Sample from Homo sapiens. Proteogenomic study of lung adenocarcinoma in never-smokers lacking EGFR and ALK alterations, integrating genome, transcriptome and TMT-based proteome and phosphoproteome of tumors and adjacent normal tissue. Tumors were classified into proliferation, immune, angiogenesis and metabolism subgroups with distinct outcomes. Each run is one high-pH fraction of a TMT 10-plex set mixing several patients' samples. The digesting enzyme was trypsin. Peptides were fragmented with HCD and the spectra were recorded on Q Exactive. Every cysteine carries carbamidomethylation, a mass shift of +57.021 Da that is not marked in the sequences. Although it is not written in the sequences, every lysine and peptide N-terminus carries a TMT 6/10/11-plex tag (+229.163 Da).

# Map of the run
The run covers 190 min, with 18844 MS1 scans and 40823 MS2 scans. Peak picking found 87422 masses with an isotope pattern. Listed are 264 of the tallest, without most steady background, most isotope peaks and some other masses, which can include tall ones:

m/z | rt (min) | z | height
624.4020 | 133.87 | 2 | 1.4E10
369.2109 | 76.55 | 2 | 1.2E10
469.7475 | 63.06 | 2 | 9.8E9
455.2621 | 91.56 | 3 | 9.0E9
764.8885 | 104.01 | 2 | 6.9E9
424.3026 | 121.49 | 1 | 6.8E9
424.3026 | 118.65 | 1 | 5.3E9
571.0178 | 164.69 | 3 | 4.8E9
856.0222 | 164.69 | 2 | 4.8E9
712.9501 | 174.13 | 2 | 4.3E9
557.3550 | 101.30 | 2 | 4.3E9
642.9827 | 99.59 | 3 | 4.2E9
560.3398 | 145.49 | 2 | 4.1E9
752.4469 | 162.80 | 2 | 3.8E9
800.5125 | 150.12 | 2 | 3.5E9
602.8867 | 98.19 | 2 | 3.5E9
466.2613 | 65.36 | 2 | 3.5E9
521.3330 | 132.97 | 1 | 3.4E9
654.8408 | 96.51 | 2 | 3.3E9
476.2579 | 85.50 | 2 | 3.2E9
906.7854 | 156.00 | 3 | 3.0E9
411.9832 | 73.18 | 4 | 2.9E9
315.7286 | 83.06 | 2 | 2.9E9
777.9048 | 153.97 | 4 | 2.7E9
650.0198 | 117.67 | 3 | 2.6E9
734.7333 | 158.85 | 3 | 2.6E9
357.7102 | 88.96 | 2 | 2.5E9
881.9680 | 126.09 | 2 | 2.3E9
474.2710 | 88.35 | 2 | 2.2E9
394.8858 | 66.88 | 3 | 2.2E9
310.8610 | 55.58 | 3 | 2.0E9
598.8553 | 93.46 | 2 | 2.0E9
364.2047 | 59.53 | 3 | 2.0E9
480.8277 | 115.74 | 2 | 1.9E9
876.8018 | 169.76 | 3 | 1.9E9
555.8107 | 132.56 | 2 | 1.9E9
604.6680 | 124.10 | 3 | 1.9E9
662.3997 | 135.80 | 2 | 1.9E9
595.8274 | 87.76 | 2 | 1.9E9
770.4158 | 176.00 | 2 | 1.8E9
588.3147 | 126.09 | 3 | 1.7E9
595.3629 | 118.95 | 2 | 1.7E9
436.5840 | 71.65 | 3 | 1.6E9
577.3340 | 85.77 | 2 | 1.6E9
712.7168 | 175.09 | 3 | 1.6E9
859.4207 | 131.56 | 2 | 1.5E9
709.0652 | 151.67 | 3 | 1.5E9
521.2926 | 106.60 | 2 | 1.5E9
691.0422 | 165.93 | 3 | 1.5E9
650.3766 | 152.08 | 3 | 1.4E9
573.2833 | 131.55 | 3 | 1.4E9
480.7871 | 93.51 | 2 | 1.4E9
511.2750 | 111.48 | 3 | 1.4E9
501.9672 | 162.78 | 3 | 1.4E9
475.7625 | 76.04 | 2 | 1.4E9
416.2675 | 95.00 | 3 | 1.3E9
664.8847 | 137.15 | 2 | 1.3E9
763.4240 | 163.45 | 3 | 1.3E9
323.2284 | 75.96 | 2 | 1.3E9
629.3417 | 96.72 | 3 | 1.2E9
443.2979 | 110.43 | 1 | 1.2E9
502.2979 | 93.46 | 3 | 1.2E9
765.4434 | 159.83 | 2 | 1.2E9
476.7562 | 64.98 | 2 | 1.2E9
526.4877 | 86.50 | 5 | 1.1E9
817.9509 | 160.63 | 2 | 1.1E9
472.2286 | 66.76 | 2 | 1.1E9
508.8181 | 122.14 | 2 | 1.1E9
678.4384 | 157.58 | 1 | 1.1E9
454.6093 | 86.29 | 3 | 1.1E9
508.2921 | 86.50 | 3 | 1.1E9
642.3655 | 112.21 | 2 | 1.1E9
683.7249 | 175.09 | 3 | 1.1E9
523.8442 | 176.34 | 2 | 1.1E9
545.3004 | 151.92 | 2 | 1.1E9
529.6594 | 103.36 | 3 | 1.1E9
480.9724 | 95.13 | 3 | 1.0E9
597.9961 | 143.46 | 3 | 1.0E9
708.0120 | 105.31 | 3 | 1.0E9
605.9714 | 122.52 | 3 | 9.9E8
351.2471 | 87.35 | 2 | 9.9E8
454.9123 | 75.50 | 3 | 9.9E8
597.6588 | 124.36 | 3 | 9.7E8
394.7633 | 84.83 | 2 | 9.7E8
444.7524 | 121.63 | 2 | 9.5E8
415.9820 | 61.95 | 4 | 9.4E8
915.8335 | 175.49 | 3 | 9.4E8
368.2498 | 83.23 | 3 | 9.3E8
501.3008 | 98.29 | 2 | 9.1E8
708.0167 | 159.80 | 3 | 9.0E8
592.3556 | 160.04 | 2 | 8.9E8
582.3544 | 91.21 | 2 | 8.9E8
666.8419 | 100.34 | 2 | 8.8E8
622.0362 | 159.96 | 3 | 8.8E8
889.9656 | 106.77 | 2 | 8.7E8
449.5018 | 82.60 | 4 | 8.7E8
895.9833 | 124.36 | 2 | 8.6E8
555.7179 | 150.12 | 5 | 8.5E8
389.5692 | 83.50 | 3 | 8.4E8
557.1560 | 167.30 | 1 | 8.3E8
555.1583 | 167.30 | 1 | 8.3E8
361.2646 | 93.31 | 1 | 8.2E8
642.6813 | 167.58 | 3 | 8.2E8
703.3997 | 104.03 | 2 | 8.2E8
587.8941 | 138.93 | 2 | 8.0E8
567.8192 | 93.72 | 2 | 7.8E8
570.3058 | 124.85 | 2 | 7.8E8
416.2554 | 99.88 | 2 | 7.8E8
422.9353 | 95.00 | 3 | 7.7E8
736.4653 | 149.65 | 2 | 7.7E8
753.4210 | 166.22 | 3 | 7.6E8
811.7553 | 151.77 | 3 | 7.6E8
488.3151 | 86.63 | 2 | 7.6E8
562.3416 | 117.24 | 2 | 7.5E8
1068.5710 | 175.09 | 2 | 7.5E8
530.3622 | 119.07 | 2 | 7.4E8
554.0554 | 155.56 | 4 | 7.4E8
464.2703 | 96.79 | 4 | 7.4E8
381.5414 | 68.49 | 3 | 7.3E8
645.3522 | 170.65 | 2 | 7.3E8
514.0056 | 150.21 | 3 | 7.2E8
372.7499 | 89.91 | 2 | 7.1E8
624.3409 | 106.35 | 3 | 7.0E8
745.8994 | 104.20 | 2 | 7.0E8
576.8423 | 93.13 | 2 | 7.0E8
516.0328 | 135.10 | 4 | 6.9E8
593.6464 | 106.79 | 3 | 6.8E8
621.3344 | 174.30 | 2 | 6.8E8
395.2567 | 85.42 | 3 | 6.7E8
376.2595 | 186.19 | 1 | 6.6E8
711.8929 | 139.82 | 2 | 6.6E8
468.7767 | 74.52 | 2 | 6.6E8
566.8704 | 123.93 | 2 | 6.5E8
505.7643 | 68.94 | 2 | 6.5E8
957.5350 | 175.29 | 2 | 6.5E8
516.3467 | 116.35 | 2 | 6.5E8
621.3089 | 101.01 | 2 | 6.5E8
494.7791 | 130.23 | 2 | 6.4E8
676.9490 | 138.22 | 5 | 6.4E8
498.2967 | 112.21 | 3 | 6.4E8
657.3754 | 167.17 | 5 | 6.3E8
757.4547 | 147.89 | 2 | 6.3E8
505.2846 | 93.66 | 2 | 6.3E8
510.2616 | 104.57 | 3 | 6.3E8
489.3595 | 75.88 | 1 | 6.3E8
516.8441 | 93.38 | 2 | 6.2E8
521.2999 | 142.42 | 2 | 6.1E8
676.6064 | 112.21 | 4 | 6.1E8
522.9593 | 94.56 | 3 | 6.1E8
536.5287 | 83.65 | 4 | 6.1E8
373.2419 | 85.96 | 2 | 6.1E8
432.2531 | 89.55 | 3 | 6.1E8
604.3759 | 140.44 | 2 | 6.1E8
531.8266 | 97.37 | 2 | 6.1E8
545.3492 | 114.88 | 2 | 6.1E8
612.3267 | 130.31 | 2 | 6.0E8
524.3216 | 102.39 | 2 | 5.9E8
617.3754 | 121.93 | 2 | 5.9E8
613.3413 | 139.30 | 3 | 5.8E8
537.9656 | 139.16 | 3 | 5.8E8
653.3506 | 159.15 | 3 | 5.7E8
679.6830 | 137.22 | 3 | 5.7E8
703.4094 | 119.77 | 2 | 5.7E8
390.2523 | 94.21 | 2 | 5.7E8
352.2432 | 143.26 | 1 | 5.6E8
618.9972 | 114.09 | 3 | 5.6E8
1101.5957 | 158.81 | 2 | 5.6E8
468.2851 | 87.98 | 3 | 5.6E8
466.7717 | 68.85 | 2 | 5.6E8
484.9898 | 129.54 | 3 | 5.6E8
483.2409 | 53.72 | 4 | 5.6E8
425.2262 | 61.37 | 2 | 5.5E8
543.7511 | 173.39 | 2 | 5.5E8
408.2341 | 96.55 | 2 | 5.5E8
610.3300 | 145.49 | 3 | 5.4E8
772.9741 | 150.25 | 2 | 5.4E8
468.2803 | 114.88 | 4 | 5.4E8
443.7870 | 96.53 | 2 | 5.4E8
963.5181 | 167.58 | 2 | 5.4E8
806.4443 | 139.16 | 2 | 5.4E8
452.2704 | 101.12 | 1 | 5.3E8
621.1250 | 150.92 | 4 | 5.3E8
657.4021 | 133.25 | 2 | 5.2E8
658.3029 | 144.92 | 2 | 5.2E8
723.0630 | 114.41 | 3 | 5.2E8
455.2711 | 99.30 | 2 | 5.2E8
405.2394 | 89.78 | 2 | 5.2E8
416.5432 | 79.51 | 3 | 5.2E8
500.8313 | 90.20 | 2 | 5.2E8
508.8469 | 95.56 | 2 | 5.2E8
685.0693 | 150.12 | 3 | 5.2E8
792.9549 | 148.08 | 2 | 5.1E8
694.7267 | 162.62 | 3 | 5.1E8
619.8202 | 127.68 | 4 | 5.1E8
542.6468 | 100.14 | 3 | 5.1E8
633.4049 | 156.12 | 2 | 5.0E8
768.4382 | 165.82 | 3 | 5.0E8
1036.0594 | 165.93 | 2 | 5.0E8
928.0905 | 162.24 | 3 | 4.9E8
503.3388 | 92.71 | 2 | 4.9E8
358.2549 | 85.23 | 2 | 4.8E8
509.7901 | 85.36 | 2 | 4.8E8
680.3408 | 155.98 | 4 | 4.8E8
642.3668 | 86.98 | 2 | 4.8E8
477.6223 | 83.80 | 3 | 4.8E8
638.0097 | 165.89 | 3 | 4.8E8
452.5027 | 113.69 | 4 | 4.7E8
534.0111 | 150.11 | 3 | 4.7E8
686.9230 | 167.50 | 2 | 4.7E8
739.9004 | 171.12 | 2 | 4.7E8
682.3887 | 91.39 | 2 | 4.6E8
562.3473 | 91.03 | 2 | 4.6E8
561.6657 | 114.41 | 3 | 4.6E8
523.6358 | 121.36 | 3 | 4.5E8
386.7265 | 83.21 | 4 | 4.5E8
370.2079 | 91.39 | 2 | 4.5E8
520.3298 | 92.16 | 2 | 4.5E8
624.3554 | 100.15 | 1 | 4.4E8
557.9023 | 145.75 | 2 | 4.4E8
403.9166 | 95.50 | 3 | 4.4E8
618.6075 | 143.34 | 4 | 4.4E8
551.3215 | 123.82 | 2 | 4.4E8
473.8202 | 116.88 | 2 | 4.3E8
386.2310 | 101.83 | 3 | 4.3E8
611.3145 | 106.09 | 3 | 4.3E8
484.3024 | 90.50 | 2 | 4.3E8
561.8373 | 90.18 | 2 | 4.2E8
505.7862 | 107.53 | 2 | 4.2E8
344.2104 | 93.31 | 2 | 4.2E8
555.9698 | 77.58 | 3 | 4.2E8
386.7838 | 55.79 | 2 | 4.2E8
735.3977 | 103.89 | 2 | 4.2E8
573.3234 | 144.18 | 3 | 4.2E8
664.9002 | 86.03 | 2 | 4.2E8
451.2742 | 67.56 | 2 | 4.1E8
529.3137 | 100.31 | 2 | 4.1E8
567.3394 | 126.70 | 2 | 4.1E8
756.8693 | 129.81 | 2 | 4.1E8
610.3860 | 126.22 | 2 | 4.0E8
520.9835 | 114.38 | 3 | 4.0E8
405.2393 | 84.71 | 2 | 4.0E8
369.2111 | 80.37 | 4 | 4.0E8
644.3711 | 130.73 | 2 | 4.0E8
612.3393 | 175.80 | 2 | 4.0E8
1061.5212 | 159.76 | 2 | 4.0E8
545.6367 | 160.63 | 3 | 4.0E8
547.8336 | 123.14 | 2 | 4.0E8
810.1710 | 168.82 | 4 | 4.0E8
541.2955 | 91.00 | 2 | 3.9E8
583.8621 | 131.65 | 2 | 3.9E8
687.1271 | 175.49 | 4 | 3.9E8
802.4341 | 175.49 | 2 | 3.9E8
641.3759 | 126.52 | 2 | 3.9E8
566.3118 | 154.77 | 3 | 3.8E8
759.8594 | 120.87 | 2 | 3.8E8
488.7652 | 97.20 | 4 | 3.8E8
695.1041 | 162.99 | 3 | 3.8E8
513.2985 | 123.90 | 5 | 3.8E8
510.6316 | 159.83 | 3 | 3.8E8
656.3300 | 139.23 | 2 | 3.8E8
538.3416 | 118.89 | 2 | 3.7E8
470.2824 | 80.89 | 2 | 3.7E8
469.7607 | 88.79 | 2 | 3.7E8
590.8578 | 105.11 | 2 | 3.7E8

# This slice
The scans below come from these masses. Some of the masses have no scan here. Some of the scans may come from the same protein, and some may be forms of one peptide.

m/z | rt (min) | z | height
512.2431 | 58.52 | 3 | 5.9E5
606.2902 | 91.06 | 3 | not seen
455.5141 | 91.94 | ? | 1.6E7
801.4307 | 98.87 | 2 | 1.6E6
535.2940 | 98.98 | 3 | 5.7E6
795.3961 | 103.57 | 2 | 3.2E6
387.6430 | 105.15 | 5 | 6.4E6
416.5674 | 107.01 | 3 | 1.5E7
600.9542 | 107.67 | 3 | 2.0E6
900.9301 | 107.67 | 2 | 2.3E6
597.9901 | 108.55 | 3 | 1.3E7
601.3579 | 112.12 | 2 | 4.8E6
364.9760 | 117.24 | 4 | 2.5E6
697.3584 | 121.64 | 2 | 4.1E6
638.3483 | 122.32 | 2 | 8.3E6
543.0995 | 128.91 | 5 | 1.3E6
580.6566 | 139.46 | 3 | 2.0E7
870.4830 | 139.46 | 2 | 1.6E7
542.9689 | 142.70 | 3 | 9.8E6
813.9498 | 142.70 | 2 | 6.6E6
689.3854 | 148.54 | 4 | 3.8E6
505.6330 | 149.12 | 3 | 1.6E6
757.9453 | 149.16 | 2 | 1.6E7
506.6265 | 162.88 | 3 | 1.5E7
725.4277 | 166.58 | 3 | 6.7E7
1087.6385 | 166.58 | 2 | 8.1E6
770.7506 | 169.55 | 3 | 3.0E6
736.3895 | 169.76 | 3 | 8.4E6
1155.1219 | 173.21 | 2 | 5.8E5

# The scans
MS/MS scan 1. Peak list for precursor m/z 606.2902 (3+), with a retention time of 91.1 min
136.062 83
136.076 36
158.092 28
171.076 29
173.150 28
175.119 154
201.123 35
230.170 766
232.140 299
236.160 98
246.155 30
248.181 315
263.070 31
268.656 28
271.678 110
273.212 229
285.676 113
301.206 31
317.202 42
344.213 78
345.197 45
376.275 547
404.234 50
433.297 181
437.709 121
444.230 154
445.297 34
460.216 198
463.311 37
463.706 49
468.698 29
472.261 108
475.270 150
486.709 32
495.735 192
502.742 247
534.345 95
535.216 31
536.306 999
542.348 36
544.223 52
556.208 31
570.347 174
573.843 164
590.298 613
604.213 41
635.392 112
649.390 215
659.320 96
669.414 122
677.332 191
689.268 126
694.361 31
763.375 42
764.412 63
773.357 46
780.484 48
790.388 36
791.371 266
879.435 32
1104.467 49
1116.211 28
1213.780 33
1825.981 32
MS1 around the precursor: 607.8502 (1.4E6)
Assigned peaks: 376.275 y1+ +K; 536.306 y2+ +C; 268.656 y2++; 649.390 y3+ +I; 764.412 y4+ +D; 879.435 y5+ +D; 317.202 b1+ +S; 404.234 b2+ +S; 475.270 b3+ +A; 590.298 b4+ +D; 677.332 b5+ +S; 791.371 b6+ +N; 659.320 b5-H2O+; 773.357 b6-H2O+; 1104.467 b9-CH4SO+; 763.375 a6+; 230.170 cleaved tag
Sequence: SSADSNM[Oxidation]DDICK
Confidence: 0.90
Runners-up: none in contention

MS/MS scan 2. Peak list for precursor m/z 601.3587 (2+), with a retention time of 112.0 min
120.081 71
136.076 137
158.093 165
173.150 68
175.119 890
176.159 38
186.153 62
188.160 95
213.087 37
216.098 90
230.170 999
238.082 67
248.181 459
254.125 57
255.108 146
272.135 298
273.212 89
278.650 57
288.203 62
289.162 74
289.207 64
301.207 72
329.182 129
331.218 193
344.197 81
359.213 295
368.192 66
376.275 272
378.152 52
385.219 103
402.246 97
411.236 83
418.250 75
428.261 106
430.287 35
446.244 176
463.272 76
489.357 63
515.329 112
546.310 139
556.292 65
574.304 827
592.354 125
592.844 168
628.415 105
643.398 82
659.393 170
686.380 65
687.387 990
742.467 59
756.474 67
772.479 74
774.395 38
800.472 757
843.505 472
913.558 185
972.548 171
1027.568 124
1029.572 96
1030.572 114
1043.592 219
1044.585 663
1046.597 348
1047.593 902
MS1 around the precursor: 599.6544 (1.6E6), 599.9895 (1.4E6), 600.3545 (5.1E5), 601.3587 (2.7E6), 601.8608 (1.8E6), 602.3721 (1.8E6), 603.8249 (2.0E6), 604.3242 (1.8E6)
Assigned peaks: 175.119 y1+ +R; 289.162 y2+ +N; 402.246 y3+ +L; 515.329 y4+ +L; 628.415 y5+ +L; 756.474 y6+ +Q; 843.505 y7+ +S; 359.213 b1+ +E; 446.244 b2+ +S; 574.304 b3+ +Q; 687.387 b4+ +L; 800.472 b5+ +L; 913.558 b6+ +L; 158.093 y1-NH3+; 272.135 y2-NH3+; 385.219 y3-NH3+; 556.292 b3-H2O+; 331.218 a1+; 418.250 a2+; 546.310 a3+; 659.393 a4+; 772.479 a5+; 592.354 p-H2O++; 592.844 p-NH3++; 216.098 int SQ; 329.182 int SQL; 230.170 cleaved tag
Sequence: ESQLLLNR
Confidence: 0.99
Runners-up: none in contention

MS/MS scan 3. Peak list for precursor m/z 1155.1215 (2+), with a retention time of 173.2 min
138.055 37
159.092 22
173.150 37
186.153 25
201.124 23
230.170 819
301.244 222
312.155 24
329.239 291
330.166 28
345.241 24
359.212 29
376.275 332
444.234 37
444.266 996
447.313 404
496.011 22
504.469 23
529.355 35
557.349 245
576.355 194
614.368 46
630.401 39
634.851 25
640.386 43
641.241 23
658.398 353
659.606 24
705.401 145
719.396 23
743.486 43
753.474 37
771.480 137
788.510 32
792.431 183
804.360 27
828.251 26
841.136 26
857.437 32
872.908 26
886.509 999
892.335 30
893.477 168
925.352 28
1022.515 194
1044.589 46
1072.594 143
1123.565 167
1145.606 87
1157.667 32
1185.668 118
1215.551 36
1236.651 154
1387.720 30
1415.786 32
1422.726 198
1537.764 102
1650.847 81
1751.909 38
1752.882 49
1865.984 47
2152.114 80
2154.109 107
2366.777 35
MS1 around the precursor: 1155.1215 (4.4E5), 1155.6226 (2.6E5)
Assigned peaks: 376.275 y1+ +K; 447.313 y2+ +A; 576.355 y3+ +E; 705.401 y4+ +E; 792.431 y5+ +S; 893.477 y6+ +T; 1022.515 y7+ +E; 1123.565 y8+ +T; 1236.651 y9+ +L; 1422.726 y10+ +W; 1537.764 y11+ +D; 1650.847 y12+ +L; 329.239 b1+ +V; 444.266 b2+ +D; 557.349 b3+ +L; 658.398 b4+ +T; 771.480 b5+ +L; 886.509 b6+ +D; 1072.594 b7+ +W; 1185.668 b8+ +L; 640.386 b4-H2O+; 753.474 b5-H2O+; 301.244 a1+; 529.355 a3+; 630.401 a4+; 743.486 a5+; 1044.589 a7+; 1145.606 p-H2O++; 312.155 int DLT-H2O; 330.166 int DLT; 159.092 Imm-W; 230.170 cleaved tag
Sequence: VDLTLDWLTETSEEAK as its M+1 isotope
Confidence: 0.99
Runners-up: none in contention

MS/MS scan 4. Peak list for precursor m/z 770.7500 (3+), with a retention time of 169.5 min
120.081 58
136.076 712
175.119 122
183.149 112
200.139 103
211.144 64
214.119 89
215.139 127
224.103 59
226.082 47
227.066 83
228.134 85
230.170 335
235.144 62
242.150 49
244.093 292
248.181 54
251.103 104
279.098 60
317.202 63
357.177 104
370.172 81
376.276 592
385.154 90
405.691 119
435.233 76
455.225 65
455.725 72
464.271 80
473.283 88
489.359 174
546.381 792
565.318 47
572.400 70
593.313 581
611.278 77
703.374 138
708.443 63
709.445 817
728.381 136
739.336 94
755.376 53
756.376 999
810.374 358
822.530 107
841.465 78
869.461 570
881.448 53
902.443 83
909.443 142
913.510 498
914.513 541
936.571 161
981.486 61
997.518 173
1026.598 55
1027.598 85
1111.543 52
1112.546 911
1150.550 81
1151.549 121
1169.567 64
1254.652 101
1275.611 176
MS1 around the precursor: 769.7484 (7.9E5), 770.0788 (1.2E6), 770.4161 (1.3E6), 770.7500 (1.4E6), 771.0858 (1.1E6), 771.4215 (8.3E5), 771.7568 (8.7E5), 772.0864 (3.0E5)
Assigned peaks: 376.276 y1+ +K; 489.359 y2+ +L; 546.381 y3+ +G; 709.445 y4+ +Y; 822.530 y5+ +I; 936.571 y6+ +N; 317.202 b1+ +S; 464.271 b2+ +F; 593.313 b3+ +E; 756.376 b4+ +Y; 869.461 b5+ +I; 997.518 b6+ +Q; 1112.546 b7+ +D; 1275.611 b8+ +Y; 565.318 a3+; 728.381 a4+; 841.465 a5+; 200.139 int NI-CO; 214.119 int VN; 228.134 int NI; 242.150 int IQ; 244.093 int QD; 251.103 int DY-CO; 279.098 int DY; 357.177 int IQD; 120.081 Imm-F; 136.076 Imm-Y; 230.170 cleaved tag
Sequence: SFEYIQDYVNIYGLK
Confidence: 0.99
Runners-up: none in contention

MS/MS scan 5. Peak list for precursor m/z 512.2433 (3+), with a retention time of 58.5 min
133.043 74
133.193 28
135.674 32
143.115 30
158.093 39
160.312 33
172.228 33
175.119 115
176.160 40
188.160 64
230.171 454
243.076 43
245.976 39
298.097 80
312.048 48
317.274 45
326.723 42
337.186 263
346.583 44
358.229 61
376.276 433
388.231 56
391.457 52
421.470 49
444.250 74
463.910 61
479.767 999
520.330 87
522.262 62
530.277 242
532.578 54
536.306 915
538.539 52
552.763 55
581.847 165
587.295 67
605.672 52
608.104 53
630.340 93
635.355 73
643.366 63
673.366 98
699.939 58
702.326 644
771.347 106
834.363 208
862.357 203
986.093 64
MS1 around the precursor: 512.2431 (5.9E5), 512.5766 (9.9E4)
Assigned peaks: 376.276 y1+ +K; 536.306 y2+ +C; 673.366 y3+ +H; 337.186 y3++; 358.229 b1+ +Q; 530.277 b3+ +GD; 587.295 b4+ +G; 702.326 b5+ +D; 862.357 b6+ +C; 834.363 a6+; 298.097 int CH; 133.043 Imm-C(cam); 230.171 cleaved tag
Sequence: QGDGDCHCK
Confidence: 0.99
Runners-up: none in contention

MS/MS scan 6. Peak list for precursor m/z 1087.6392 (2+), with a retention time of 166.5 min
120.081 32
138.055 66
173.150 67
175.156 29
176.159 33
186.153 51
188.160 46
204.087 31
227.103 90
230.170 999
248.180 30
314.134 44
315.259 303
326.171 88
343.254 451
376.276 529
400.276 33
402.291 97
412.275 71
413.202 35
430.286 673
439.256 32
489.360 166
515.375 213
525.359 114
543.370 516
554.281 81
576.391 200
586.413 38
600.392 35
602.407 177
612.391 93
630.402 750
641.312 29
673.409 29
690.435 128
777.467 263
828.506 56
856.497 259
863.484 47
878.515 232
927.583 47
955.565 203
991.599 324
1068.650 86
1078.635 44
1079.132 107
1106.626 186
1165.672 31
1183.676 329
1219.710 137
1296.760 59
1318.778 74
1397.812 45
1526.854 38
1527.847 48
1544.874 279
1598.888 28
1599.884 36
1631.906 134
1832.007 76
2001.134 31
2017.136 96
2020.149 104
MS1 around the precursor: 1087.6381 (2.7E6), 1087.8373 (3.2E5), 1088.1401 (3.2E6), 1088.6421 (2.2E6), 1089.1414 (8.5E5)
Assigned peaks: 376.276 y1+ +K; 489.360 y2+ +L; 576.391 y3+ +S; 690.435 y4+ +N; 777.467 y5+ +S; 878.515 y6+ +T; 991.599 y7+ +L; 1106.626 y8+ +D; 1219.710 y9+ +L; 1318.778 y10+ +V; 1544.874 y12+ +PE; 1631.906 y13+ +S; 1832.007 y15+ +SL; 343.254 b1+ +L; 430.286 b2+ +S; 543.370 b3+ +L; 630.402 b4+ +S; 856.497 b6+ +PE; 955.565 b7+ +V; 1068.650 b8+ +L; 1183.676 b9+ +D; 1296.760 b10+ +L; 1397.812 b11+ +T; 1598.888 b13+ +SN; 673.409 y4-NH3+; 1526.854 y12-H2O+; 1527.847 y12-NH3+; 412.275 b2-H2O+; 525.359 b3-H2O+; 612.391 b4-H2O+; 1165.672 b9-H2O+; 315.259 a1+; 402.291 a2+; 515.375 a3+; 602.407 a4+; 828.506 a6+; 1078.635 p-H2O++; 1079.132 p-NH3++; 227.103 int PE; 314.134 int SPE; 326.171 int PEV; 413.202 int SPEV; 439.256 int PEVL; 554.281 int PEVLD; 230.170 cleaved tag; 1599.884 b13+ M+1
Sequence: LSLSPEVLDLTSNSLK
Confidence: 0.99
Runners-up: none in contention

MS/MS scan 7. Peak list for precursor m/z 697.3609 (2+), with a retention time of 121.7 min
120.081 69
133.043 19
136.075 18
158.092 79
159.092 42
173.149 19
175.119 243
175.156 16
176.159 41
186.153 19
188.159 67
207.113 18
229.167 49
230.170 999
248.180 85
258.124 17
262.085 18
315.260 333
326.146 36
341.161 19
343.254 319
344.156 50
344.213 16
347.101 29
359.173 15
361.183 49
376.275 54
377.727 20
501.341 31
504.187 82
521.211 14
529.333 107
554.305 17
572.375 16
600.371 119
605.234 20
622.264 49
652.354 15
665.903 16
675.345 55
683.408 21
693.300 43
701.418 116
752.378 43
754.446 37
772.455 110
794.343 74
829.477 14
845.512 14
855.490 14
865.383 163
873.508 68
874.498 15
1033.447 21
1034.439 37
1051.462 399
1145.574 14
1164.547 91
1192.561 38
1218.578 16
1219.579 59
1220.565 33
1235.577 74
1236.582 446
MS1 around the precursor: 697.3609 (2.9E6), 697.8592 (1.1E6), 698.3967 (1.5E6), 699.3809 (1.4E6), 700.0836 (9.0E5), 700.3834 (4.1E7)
Assigned peaks: 175.119 y1+ +R; 361.183 y3+ +GE; 521.211 y4+ +C; 622.264 y5+ +T; 693.300 y6+ +A; 794.343 y7+ +T; 865.383 y8+ +A; 1051.462 y9+ +W; 343.254 b1+ +I; 529.333 b2+ +W; 600.371 b3+ +A; 701.418 b4+ +T; 772.455 b5+ +A; 873.508 b6+ +T; 158.092 y1-NH3+; 344.156 y3-NH3+; 504.187 y4-NH3+; 605.234 y5-NH3+; 1033.447 y9-H2O+; 1034.439 y9-NH3+; 683.408 b4-H2O+; 754.446 b5-H2O+; 855.490 b6-H2O+; 315.260 a1+; 501.341 a2+; 572.375 a3+; 845.512 a6+; 258.124 int WA; 262.085 int TC; 341.161 int WAT-H2O; 347.101 int CGE; 359.173 int WAT; 133.043 Imm-C(cam); 159.092 Imm-W; 230.170 cleaved tag
Sequence: IWATATCGER
Confidence: 0.99
Runners-up: none in contention

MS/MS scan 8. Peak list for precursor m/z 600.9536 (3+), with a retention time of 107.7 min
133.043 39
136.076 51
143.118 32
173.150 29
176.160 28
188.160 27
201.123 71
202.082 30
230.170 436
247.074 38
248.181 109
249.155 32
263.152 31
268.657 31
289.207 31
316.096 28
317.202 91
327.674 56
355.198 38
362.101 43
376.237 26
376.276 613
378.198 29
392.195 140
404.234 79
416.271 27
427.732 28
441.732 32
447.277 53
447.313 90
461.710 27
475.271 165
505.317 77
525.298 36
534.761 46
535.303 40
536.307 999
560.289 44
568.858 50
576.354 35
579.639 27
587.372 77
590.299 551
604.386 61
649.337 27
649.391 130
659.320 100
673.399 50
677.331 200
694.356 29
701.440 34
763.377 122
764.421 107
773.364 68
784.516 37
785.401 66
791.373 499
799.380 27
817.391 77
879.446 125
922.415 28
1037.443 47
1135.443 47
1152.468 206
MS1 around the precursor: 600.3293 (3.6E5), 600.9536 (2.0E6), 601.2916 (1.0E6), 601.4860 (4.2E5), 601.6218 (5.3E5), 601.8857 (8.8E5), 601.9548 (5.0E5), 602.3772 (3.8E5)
Relative to scan 1, this peptide measures about 16.01 Da lighter. Shared peaks include scan 1's b5+, b6+, y1+, y2+, y2++, y3+, y4+ and y5+.
Assigned peaks: 376.276 y1+ +K; 536.307 y2+ +C; 268.657 y2++; 649.391 y3+ +I; 764.421 y4+ +D; 879.446 y5+ +D; 317.202 b1+ +S; 404.234 b2+ +S; 475.271 b3+ +A; 590.299 b4+ +D; 677.331 b5+ +S; 791.373 b6+ +N; 922.415 b7+ +M; 1037.443 b8+ +D; 1152.468 b9+ +D; 659.320 b5-H2O+; 773.364 b6-H2O+; 1135.443 b9-NH3+; 289.207 a1+; 376.237 a2+; 447.277 a3+; 649.337 a5+; 763.377 a6+; 202.082 int SN; 247.074 int MD; 362.101 int MDD; 133.043 Imm-C(cam); 230.170 cleaved tag
Sequence: SSADSNMDDICK
Confidence: 0.99
Runners-up: none in contention

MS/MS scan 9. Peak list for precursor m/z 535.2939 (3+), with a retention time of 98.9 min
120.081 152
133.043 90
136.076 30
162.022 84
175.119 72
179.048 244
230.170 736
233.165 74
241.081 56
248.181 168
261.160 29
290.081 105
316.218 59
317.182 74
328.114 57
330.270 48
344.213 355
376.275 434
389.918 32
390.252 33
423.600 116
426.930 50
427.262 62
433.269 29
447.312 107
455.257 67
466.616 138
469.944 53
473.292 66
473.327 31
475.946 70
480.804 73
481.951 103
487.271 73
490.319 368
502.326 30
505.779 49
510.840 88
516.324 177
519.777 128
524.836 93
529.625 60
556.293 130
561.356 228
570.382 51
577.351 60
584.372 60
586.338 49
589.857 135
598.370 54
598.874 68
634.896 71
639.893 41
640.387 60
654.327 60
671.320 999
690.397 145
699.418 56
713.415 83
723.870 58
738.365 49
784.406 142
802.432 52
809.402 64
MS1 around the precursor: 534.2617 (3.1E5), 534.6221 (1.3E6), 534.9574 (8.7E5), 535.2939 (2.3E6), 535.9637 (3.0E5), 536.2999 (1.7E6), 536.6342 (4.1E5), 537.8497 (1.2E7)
Assigned peaks: 376.275 y1+ +K; 490.319 y2+ +N; 561.356 y3+ +A; 690.397 y4+ +E; 344.213 b1+ +N; 556.293 b3+ +PD; 671.320 b4+ +D; 784.406 b5+ +L; 473.292 y2-NH3+; 316.218 a1+; 328.114 int PDD; 230.170 cleaved tag
Sequence: NPDDLQEANK as its M+2 isotope
Confidence: 0.99
Runners-up: none in contention

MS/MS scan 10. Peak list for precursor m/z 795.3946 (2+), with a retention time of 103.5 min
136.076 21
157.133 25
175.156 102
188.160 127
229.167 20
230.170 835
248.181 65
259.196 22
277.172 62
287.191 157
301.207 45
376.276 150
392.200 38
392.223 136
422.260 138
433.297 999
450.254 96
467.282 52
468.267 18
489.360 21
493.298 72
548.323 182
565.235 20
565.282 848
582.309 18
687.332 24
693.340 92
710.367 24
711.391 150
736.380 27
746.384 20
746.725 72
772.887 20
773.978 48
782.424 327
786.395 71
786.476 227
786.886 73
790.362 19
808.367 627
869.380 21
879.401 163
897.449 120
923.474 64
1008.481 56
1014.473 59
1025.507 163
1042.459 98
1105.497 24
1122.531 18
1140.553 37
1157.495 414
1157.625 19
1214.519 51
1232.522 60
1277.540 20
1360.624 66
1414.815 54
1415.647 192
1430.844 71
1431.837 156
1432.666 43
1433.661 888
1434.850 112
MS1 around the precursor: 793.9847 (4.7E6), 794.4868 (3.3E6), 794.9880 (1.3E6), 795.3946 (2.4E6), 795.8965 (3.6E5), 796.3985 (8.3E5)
Assigned peaks: 376.276 y1+ +K; 433.297 y2+ +G; 548.323 y3+ +D; 711.391 y4+ +Y; 782.424 y5+ +A; 897.449 y6+ +S[Formyl]; 1025.507 y7+ +Q; 287.191 b1+ +G; 450.254 b2+ +Y; 565.282 b3+ +D; 693.340 b4+ +Q; 808.367 b5+ +S[Formyl]; 879.401 b6+ +A; 1042.459 b7+ +Y; 1157.495 b8+ +D; 1214.519 b9+ +G; 1008.481 y7-NH3+; 1122.531 y8-H2O+; 790.362 b5-H2O+; 259.196 a1+; 422.260 a2+; 1014.473 a7+; 786.395 p-H2O++; 786.886 p-NH3++; 136.076 Imm-Y; 230.170 cleaved tag
Sequence: GYDQS[Formyl]AYDGK
Confidence: 0.90
Runners-up: none in contention

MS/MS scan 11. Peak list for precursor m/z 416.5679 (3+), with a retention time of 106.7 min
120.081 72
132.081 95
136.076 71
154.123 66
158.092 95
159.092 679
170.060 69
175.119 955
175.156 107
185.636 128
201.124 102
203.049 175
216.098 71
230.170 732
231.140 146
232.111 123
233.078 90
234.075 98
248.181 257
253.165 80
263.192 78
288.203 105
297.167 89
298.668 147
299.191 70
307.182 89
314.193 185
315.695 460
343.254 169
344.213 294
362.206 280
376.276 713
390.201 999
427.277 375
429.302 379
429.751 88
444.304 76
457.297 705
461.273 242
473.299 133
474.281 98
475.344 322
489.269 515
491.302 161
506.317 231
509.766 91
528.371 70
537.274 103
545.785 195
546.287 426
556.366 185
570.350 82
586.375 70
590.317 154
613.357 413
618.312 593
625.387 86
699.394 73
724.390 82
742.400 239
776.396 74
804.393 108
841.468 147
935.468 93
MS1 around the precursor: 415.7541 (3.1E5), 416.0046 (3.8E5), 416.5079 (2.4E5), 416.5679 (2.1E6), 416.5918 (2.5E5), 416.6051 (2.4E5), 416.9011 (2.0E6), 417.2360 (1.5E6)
Assigned peaks: 175.119 y1+ +R; 444.304 y3+ +LR; 315.695 y4++ +W; 429.751 y6++ +VE; 390.201 b1+ +C; 489.269 b2+ +V; 618.312 b3+ +E; 804.393 b4+ +W; 158.092 y1-NH3+; 314.193 y2-NH3+; 427.277 y3-NH3+; 613.357 y4-NH3+; 307.182 y4-NH3++; 742.400 y5-NH3+; 841.468 y6-NH3+; 362.206 a1+; 461.273 a2+; 590.317 a3+; 776.396 a4+; 159.092 Imm-W; 230.170 cleaved tag
Sequence: CVEWLRR
Confidence: 0.99
Runners-up: none in contention

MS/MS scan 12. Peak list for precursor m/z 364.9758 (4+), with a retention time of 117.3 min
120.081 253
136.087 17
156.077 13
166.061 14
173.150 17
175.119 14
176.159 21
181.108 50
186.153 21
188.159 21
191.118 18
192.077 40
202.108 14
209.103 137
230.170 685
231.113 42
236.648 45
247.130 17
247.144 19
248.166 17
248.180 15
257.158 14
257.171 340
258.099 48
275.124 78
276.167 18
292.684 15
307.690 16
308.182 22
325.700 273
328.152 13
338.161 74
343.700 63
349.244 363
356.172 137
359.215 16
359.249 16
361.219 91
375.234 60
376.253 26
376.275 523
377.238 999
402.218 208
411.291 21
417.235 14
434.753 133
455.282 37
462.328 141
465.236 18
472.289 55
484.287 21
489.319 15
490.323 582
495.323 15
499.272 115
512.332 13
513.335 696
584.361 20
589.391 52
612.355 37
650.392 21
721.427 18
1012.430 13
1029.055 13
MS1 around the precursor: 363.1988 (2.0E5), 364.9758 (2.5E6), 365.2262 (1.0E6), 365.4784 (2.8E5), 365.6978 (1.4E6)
Assigned peaks: 376.275 y1+ +K; 513.335 y2+ +H; 257.171 y2++; 650.392 y3+ +H; 325.700 y3++; 721.427 y4+ +A; 361.219 y4++; 434.753 y5++ +F; 484.287 y6++ +V; 377.238 b1+ +F; 490.323 b2+ +L; 589.391 b3+ +V; 359.249 y1-NH3+; 495.323 y2-H2O+; 349.244 a1+; 462.328 a2+; 181.108 int AH-CO; 209.103 int AH; 247.130 int HH-CO; 247.144 int VF; 275.124 int HH; 356.172 int FAH; 120.081 Imm-F; 230.170 cleaved tag
Sequence: FLVFAHHK
Confidence: 0.99
Runners-up: none in contention

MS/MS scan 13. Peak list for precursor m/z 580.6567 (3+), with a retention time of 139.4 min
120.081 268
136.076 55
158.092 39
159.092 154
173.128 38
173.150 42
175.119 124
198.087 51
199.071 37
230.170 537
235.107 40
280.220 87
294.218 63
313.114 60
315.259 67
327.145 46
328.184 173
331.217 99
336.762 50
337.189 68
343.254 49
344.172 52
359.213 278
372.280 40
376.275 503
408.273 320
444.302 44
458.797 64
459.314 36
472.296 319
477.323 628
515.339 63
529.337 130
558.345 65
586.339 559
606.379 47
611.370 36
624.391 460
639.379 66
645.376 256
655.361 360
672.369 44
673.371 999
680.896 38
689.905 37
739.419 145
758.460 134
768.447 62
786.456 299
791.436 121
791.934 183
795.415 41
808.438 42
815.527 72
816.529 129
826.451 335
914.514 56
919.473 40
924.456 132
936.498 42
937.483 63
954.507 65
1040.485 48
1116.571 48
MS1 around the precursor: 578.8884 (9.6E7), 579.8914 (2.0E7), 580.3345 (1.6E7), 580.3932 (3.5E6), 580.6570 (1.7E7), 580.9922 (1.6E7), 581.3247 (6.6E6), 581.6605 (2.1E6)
Assigned peaks: 376.275 y1+ +K; 477.323 y2+ +T; 624.391 y3+ +F; 739.419 y4+ +D; 826.451 y5+ +S; 954.507 y6+ +Q; 359.213 b1+ +E; 472.296 b2+ +I; 586.339 b3+ +N; 673.371 b4+ +S; 786.456 b5+ +L; 914.514 b6+ +Q; 1116.571 b8+ +SD; 459.314 y2-H2O+; 606.379 y3-H2O+; 808.438 y5-H2O+; 936.498 y6-H2O+; 937.483 y6-NH3+; 655.361 b4-H2O+; 768.447 b5-H2O+; 331.217 a1+; 444.302 a2+; 558.345 a3+; 645.376 a4+; 758.460 a5+; 120.081 Imm-F; 230.170 cleaved tag
Sequence: EINSLQSDFTK
Confidence: 0.99
Runners-up: none in contention

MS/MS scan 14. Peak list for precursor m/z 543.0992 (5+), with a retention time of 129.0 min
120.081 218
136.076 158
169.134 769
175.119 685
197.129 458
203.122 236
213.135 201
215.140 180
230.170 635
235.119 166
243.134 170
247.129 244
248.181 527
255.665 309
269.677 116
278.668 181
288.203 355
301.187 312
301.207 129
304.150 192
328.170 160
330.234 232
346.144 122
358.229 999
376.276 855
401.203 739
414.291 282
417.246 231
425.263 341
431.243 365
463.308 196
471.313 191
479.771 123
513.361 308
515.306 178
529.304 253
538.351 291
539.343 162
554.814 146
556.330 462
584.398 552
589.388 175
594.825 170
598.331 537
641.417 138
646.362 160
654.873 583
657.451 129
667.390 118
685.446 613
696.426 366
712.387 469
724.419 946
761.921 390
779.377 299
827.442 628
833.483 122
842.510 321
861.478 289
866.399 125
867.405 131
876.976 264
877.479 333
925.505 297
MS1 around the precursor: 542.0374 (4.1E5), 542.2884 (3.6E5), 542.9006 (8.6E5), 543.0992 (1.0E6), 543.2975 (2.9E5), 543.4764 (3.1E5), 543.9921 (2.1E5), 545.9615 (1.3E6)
Assigned peaks: 175.119 y1+ +R; 288.203 y2+ +L; 425.263 y3+ +H; 213.135 y3++; 538.351 y4+ +L; 269.677 y4++; 667.390 y5+ +E; 554.814 y9++; 598.331 y10++ +S; 654.873 y11++ +L; 712.387 y12++ +D; 761.921 y13++ +V; 827.442 y14++ +M; 876.976 y15++ +V; 925.505 y16++ +P; 358.229 b1+ +Q; 556.330 b3+ +PT; 724.419 b5+ +PA; 861.478 b6+ +H; 431.243 b6++; 479.771 b7++ +P; 529.304 b8++ +V; 594.825 b9++ +M; 646.362 y11-NH3++; 330.234 a1+; 696.426 a5+; 833.483 a6+; 169.134 int PV-CO; 197.129 int PV; 215.140 int EL-CO; 235.119 int HP; 243.134 int EL; 328.170 int PVM; 346.144 int MVD; 230.170 cleaved tag; 877.479 y15++ M+1
Sequence: QPTPAHPVMVDLSGREVELHLR as its M+1 isotope
Confidence: 0.99
Runners-up: none in contention

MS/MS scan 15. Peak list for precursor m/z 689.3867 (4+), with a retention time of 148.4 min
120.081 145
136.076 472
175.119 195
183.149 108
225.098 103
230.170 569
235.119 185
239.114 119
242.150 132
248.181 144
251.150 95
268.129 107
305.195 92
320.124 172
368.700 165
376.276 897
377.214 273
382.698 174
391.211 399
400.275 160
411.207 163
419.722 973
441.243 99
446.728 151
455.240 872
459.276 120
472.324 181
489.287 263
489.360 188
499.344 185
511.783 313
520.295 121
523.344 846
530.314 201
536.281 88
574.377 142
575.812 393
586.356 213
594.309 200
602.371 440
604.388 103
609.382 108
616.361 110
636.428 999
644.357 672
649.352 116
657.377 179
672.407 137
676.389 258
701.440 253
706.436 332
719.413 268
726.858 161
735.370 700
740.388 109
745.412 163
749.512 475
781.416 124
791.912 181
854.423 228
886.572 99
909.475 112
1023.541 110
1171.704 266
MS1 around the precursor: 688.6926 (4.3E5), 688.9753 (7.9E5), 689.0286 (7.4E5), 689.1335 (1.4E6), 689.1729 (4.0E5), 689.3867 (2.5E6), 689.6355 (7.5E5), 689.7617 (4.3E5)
Assigned peaks: 376.276 y1+ +K; 523.344 y2+ +F; 636.428 y3+ +L; 749.512 y4+ +L; 886.572 y5+ +H; 1171.704 y8+ +PTS; 586.356 y8++; 459.276 b2+ +TQ; 530.314 b3+ +A; 644.357 b4+ +N; 781.416 b5+ +H; 391.211 b5++; 419.722 b6++ +G; 909.475 b7+ +A; 455.240 b7++; 511.783 b8++ +L; 575.812 b9++ +Q; 649.352 b10++ +F; 735.370 b12++ +GD; 791.912 b13++ +I; 382.698 b5-NH3++; 411.207 b6-NH3++; 446.728 b7-NH3++; 726.858 b12-NH3++; 616.361 a4+; 225.098 int SH; 242.150 int LQ; 251.150 int HL; 320.124 int FGD; 536.281 int PTSHL; 120.081 Imm-F; 230.170 cleaved tag
Sequence: TQANHGALQFGDIPTSHLLFK as its M+1 isotope
Confidence: 0.99
Runners-up: none in contention

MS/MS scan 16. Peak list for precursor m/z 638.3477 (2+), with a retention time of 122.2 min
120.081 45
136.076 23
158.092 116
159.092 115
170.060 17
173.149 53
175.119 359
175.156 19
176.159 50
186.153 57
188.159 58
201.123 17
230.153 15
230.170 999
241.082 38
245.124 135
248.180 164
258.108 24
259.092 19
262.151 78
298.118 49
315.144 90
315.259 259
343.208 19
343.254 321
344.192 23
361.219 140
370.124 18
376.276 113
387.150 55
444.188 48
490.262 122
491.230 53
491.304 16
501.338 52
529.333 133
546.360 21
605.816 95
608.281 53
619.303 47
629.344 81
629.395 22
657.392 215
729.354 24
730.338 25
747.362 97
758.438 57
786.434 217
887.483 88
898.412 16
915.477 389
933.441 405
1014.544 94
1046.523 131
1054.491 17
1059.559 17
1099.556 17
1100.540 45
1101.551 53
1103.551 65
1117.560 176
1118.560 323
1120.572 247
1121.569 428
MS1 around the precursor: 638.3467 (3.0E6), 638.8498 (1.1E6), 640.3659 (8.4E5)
Assigned peaks: 175.119 y1+ +R; 262.151 y2+ +S; 361.219 y3+ +V; 490.262 y4+ +E; 619.303 y5+ +E; 747.362 y6+ +Q; 933.441 y7+ +W; 343.254 b1+ +I; 529.333 b2+ +W; 657.392 b3+ +Q; 786.434 b4+ +E; 915.477 b5+ +E; 1014.544 b6+ +V; 158.092 y1-NH3+; 245.124 y2-NH3+; 343.208 y3-H2O+; 344.192 y3-NH3+; 729.354 y6-H2O+; 730.338 y6-NH3+; 315.259 a1+; 501.338 a2+; 629.395 a3+; 758.438 a4+; 887.483 a5+; 629.344 p-H2O++; 241.082 int EE-H2O; 258.108 int QE; 259.092 int EE; 315.144 int WQ; 387.150 int QEE; 444.188 int WQE; 159.092 Imm-W; 230.170 cleaved tag
Sequence: IWQEEVSR
Confidence: 0.99
Runners-up: none in contention

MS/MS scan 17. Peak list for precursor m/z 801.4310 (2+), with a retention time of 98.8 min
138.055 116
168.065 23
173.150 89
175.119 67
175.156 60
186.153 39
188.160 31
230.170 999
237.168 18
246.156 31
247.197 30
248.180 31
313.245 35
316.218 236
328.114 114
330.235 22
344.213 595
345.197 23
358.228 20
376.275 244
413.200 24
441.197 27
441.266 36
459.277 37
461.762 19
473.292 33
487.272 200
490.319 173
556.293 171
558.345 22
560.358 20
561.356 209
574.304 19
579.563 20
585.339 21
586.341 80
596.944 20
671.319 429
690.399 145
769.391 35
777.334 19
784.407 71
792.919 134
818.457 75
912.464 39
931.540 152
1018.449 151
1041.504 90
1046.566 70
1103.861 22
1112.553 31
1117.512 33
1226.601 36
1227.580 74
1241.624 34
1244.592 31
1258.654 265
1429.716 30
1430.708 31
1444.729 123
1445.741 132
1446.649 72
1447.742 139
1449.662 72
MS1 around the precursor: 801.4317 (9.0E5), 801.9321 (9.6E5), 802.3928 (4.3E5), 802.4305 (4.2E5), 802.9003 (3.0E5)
Assigned peaks: 376.275 y1+ +K; 490.319 y2+ +N; 561.356 y3+ +A; 690.399 y4+ +E; 818.457 y5+ +Q; 931.540 y6+ +L; 1046.566 y7+ +D; 1258.654 y9+ +PD; 344.213 b1+ +N; 441.266 b2+ +P; 556.293 b3+ +D; 671.319 b4+ +D; 784.407 b5+ +L; 912.464 b6+ +Q; 1041.504 b7+ +E; 1112.553 b8+ +A; 473.292 y2-NH3+; 1241.624 y9-NH3+; 316.218 a1+; 792.919 p-NH3++; 328.114 int PDD; 441.197 int PDDL; 230.170 cleaved tag
Sequence: NPDDLQEANK
Confidence: 0.99
Runners-up: none in contention

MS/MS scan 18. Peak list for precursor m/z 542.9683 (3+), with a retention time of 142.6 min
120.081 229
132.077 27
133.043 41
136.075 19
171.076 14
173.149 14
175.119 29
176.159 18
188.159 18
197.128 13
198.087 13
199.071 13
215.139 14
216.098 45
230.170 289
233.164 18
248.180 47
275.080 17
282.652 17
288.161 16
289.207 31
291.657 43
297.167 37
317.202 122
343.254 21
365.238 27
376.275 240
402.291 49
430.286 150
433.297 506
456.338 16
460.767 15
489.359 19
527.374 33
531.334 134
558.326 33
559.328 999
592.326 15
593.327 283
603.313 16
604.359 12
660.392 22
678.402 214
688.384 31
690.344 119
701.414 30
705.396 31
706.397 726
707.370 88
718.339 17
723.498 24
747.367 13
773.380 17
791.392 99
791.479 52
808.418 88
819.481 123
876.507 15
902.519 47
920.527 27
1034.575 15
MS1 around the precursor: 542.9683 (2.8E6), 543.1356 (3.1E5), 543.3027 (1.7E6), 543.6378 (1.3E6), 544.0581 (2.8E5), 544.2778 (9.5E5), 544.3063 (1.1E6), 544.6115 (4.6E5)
Assigned peaks: 376.275 y1+ +K; 433.297 y2+ +G; 593.327 y3+ +C; 297.167 y3++; 707.370 y4+ +N; 808.418 y5+ +T; 317.202 b1+ +S; 430.286 b2+ +L; 559.328 b3+ +E; 706.397 b4+ +F; 819.481 b5+ +I; 920.527 b6+ +T; 1034.575 b7+ +N; 690.344 y4-NH3+; 791.392 y5-NH3+; 688.384 b4-H2O+; 902.519 b6-H2O+; 289.207 a1+; 402.291 a2+; 531.334 a3+; 678.402 a4+; 197.128 int IT-H2O; 198.087 int TN-H2O; 215.139 int IT; 216.098 int TN; 275.080 int NC; 120.081 Imm-F; 133.043 Imm-C(cam); 230.170 cleaved tag
Sequence: SLEFITNCGK
Confidence: 0.99
Runners-up: none in contention

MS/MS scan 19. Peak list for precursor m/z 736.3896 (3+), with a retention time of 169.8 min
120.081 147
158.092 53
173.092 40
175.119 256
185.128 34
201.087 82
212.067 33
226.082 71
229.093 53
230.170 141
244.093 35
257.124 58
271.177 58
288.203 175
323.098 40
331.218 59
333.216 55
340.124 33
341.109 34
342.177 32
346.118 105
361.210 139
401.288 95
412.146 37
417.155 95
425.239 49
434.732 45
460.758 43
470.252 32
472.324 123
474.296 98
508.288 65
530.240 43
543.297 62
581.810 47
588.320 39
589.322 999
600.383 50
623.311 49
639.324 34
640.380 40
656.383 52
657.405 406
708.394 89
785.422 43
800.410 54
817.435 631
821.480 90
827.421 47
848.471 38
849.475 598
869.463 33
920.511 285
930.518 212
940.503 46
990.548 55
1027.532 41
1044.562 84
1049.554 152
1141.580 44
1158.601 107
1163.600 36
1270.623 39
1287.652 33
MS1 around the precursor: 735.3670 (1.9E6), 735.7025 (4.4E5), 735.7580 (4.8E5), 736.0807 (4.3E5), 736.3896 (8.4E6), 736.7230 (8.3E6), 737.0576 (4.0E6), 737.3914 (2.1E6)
Assigned peaks: 175.119 y1+ +R; 288.203 y2+ +L; 401.288 y3+ +I; 472.324 y4+ +A; 600.383 y5+ +Q; 657.405 y6+ +G; 817.435 y7+ +C; 930.518 y8+ +L; 1044.562 y9+ +N; 1158.601 y10+ +N; 1287.652 y11+ +E; 361.210 b1+ +M; 474.296 b2+ +L; 589.322 b3+ +D; 849.475 b5+ +FL; 920.511 b6+ +A; 1049.554 b7+ +E; 1163.600 b8+ +N; 158.092 y1-NH3+; 271.177 y2-NH3+; 640.380 y6-NH3+; 800.410 y7-NH3+; 1027.532 y9-NH3+; 1141.580 y10-NH3+; 1270.623 y11-NH3+; 333.216 a1+; 821.480 a5+; 173.092 int AE-CO; 185.128 int LA; 201.087 int AE; 226.082 int EN-H2O; 229.093 int NN; 244.093 int EN; 257.124 int GQA; 342.177 int NNL; 346.118 int CGQ; 417.155 int CGQA; 120.081 Imm-F; 230.170 cleaved tag
Sequence: MLDFLAENNLCGQAILR
Confidence: 0.99
Runners-up: none in contention

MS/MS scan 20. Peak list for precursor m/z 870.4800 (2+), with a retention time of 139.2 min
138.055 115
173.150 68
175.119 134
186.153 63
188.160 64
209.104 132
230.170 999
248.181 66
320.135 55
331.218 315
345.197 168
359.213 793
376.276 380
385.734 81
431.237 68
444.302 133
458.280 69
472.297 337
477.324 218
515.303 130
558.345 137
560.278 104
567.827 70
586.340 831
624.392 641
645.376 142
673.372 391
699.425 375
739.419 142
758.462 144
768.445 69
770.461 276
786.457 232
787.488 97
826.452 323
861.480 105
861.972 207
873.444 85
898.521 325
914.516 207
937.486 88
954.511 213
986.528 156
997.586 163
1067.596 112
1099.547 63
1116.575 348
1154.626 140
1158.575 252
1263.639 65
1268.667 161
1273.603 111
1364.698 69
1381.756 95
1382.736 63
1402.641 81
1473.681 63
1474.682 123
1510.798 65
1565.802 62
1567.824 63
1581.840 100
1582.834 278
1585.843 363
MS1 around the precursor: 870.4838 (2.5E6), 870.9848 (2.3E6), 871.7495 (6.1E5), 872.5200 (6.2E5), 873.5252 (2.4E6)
Same neutral mass as scan 13, in a different charge state and at about the same time. Shared peaks include that scan's b6+, b8+, y1+, y2+, y3+, y4+, y5+ and y6+.
Assigned peaks: 376.276 y1+ +K; 477.324 y2+ +T; 624.392 y3+ +F; 739.419 y4+ +D; 826.452 y5+ +S; 954.511 y6+ +Q; 1067.596 y7+ +L; 1154.626 y8+ +S; 1268.667 y9+ +N; 1381.756 y10+ +I; 359.213 b1+ +E; 472.297 b2+ +I; 586.340 b3+ +N; 673.372 b4+ +S; 786.457 b5+ +L; 914.516 b6+ +Q; 1116.575 b8+ +SD; 1263.639 b9+ +F; 1364.698 b10+ +T; 937.486 y6-NH3+; 768.445 b5-H2O+; 1099.547 b8-NH3+; 331.218 a1+; 444.302 a2+; 558.345 a3+; 645.376 a4+; 758.462 a5+; 861.480 p-H2O++; 861.972 p-NH3++; 230.170 cleaved tag
Sequence: EINSLQSDFTK
Confidence: 0.99
Runners-up: none in contention

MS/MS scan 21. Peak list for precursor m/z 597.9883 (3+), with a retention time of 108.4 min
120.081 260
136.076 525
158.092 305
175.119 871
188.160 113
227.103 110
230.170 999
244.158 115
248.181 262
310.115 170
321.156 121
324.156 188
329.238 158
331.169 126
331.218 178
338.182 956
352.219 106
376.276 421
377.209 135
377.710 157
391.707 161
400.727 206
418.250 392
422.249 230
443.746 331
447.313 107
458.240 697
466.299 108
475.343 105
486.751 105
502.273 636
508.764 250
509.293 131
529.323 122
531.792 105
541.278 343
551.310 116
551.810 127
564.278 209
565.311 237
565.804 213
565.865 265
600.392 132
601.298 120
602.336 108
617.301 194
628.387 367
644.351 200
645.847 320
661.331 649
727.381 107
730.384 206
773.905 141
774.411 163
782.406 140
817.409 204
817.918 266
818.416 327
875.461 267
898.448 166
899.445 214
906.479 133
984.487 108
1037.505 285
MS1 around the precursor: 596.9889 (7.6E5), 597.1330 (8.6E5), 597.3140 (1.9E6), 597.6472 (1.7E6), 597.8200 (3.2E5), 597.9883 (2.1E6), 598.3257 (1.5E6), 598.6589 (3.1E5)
Assigned peaks: 175.119 y1+ +R; 502.273 y5+; 617.301 y6+ +D; 730.384 y7+ +L; 443.746 y8++ +R; 331.218 b1+ +T; 418.250 b2+ +S; 628.387 b4+ +PL; 906.479 b6+ +YD; 531.792 b7++ +R; 645.847 b9++ +LD; 773.905 b12++ +AQG; 158.092 y1-NH3+; 984.487 y9-NH3+; 600.392 a4+; 136.076 Imm-Y; 230.170 cleaved tag; 774.411 b12++ M+1
Sequence: TSPLYDRLDAQGAR
Confidence: 0.99
Runners-up: none in contention

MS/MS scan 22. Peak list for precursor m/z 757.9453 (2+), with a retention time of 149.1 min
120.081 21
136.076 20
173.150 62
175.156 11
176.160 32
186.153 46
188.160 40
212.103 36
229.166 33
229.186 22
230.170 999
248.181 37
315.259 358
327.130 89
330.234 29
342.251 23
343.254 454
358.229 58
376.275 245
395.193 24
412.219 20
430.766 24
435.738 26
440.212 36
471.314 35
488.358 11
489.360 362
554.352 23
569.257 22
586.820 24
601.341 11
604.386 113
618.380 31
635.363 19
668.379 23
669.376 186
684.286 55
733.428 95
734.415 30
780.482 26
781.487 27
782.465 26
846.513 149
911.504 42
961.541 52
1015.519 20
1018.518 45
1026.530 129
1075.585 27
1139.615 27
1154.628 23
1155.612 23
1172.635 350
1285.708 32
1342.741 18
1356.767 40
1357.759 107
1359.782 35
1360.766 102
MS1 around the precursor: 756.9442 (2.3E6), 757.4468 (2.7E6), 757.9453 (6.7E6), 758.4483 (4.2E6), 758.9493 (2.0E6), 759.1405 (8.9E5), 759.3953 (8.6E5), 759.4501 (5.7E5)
Assigned peaks: 376.275 y1+ +K; 489.360 y2+ +L; 604.386 y3+ +D; 733.428 y4+ +E; 846.513 y5+ +L; 961.541 y6+ +D; 1075.585 y7+ +N; 1172.635 y8+ +P; 586.820 y8++; 343.254 b1+ +L; 554.352 b3+ +PN; 669.376 b4+ +D; 782.465 b5+ +L; 911.504 b6+ +E; 1026.530 b7+ +D; 1139.615 b8+ +L; 1154.628 y8-H2O+; 1155.612 y8-NH3+; 315.259 a1+; 212.103 int PN; 327.130 int PND; 440.212 int PNDL; 569.257 int PNDLE; 684.286 int PNDLED; 230.170 cleaved tag
Sequence: LPNDLEDLK
Confidence: 0.99
Runners-up: none in contention

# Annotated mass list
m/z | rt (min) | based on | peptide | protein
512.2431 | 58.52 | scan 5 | QGDGDCHCK | LAMA3
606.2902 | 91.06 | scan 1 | SSADSNM[Oxidation]DDICK | WASHC5
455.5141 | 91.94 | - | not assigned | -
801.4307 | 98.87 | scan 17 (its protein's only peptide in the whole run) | NPDDLQEANK | GGA3 (rests on one peptide)
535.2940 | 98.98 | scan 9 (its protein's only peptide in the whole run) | NPDDLQEANK as its M+2 isotope | GGA3 (rests on one peptide)
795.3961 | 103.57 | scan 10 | GYDQS[Formyl]AYDGK | HLA-C
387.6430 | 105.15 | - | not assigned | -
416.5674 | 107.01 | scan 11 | CVEWLRR | HLA-C (or a close relative)
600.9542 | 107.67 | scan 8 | SSADSNMDDICK | WASHC5
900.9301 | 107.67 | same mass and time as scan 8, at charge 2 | SSADSNMDDICK | WASHC5
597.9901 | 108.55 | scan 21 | TSPLYDRLDAQGAR | PDPR
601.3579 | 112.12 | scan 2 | ESQLLLNR | LAMA3
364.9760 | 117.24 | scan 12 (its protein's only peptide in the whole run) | FLVFAHHK | SMARCAL1 (rests on one peptide)
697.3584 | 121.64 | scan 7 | IWATATCGER | LAMA3
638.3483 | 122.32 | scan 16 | IWQEEVSR | WASHC5
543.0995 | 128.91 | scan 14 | QPTPAHPVMVDLSGREVELHLR as its M+1 isotope | LAMA3
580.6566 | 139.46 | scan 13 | EINSLQSDFTK | LAMA3
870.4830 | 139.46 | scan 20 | EINSLQSDFTK | LAMA3
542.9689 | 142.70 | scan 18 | SLEFITNCGK | LAMA3
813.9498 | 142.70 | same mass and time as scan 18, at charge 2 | SLEFITNCGK | LAMA3
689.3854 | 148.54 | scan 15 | TQANHGALQFGDIPTSHLLFK as its M+1 isotope | LAMA3
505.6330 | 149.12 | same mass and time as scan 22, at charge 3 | LPNDLEDLK | LAMA3
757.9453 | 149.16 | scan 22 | LPNDLEDLK | LAMA3
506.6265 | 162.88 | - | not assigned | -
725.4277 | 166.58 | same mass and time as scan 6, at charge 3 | LSLSPEVLDLTSNSLK | LAMA3
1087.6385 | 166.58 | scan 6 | LSLSPEVLDLTSNSLK | LAMA3
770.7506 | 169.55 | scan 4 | SFEYIQDYVNIYGLK | WASHC5
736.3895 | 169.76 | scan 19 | MLDFLAENNLCGQAILR | WASHC5
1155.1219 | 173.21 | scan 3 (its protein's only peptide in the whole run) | VDLTLDWLTETSEEAK as its M+1 isotope | NASP (rests on one peptide)

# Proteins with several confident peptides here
- Scans 1, 4, 8, 16 and 19: 4 peptides of WASH complex subunit 5 (WASHC5, Q12768). These scans cover residues 1-17, 177-188 and 754-776 of its 1159 residues.
- Scans 2, 5, 6, 7, 13, 14, 15, 18, 20 and 22: 9 peptides of Laminin subunit alpha-3 (LAMA3, Q16787). These scans cover residues 60-69, 647-655, 926-947, 1225-1234, 1998-2005, 2072-2082, 2403-2411, 2904-2919 and 2980-3000 of its 3333 residues.
- Scans 10 and 11: 2 peptides of HLA class I histocompatibility antigen, C alpha chain (HLA-C, P10321). These scans cover residues 136-145 and 188-194 of its 366 residues. 1 of the peptides could also come from a close relative.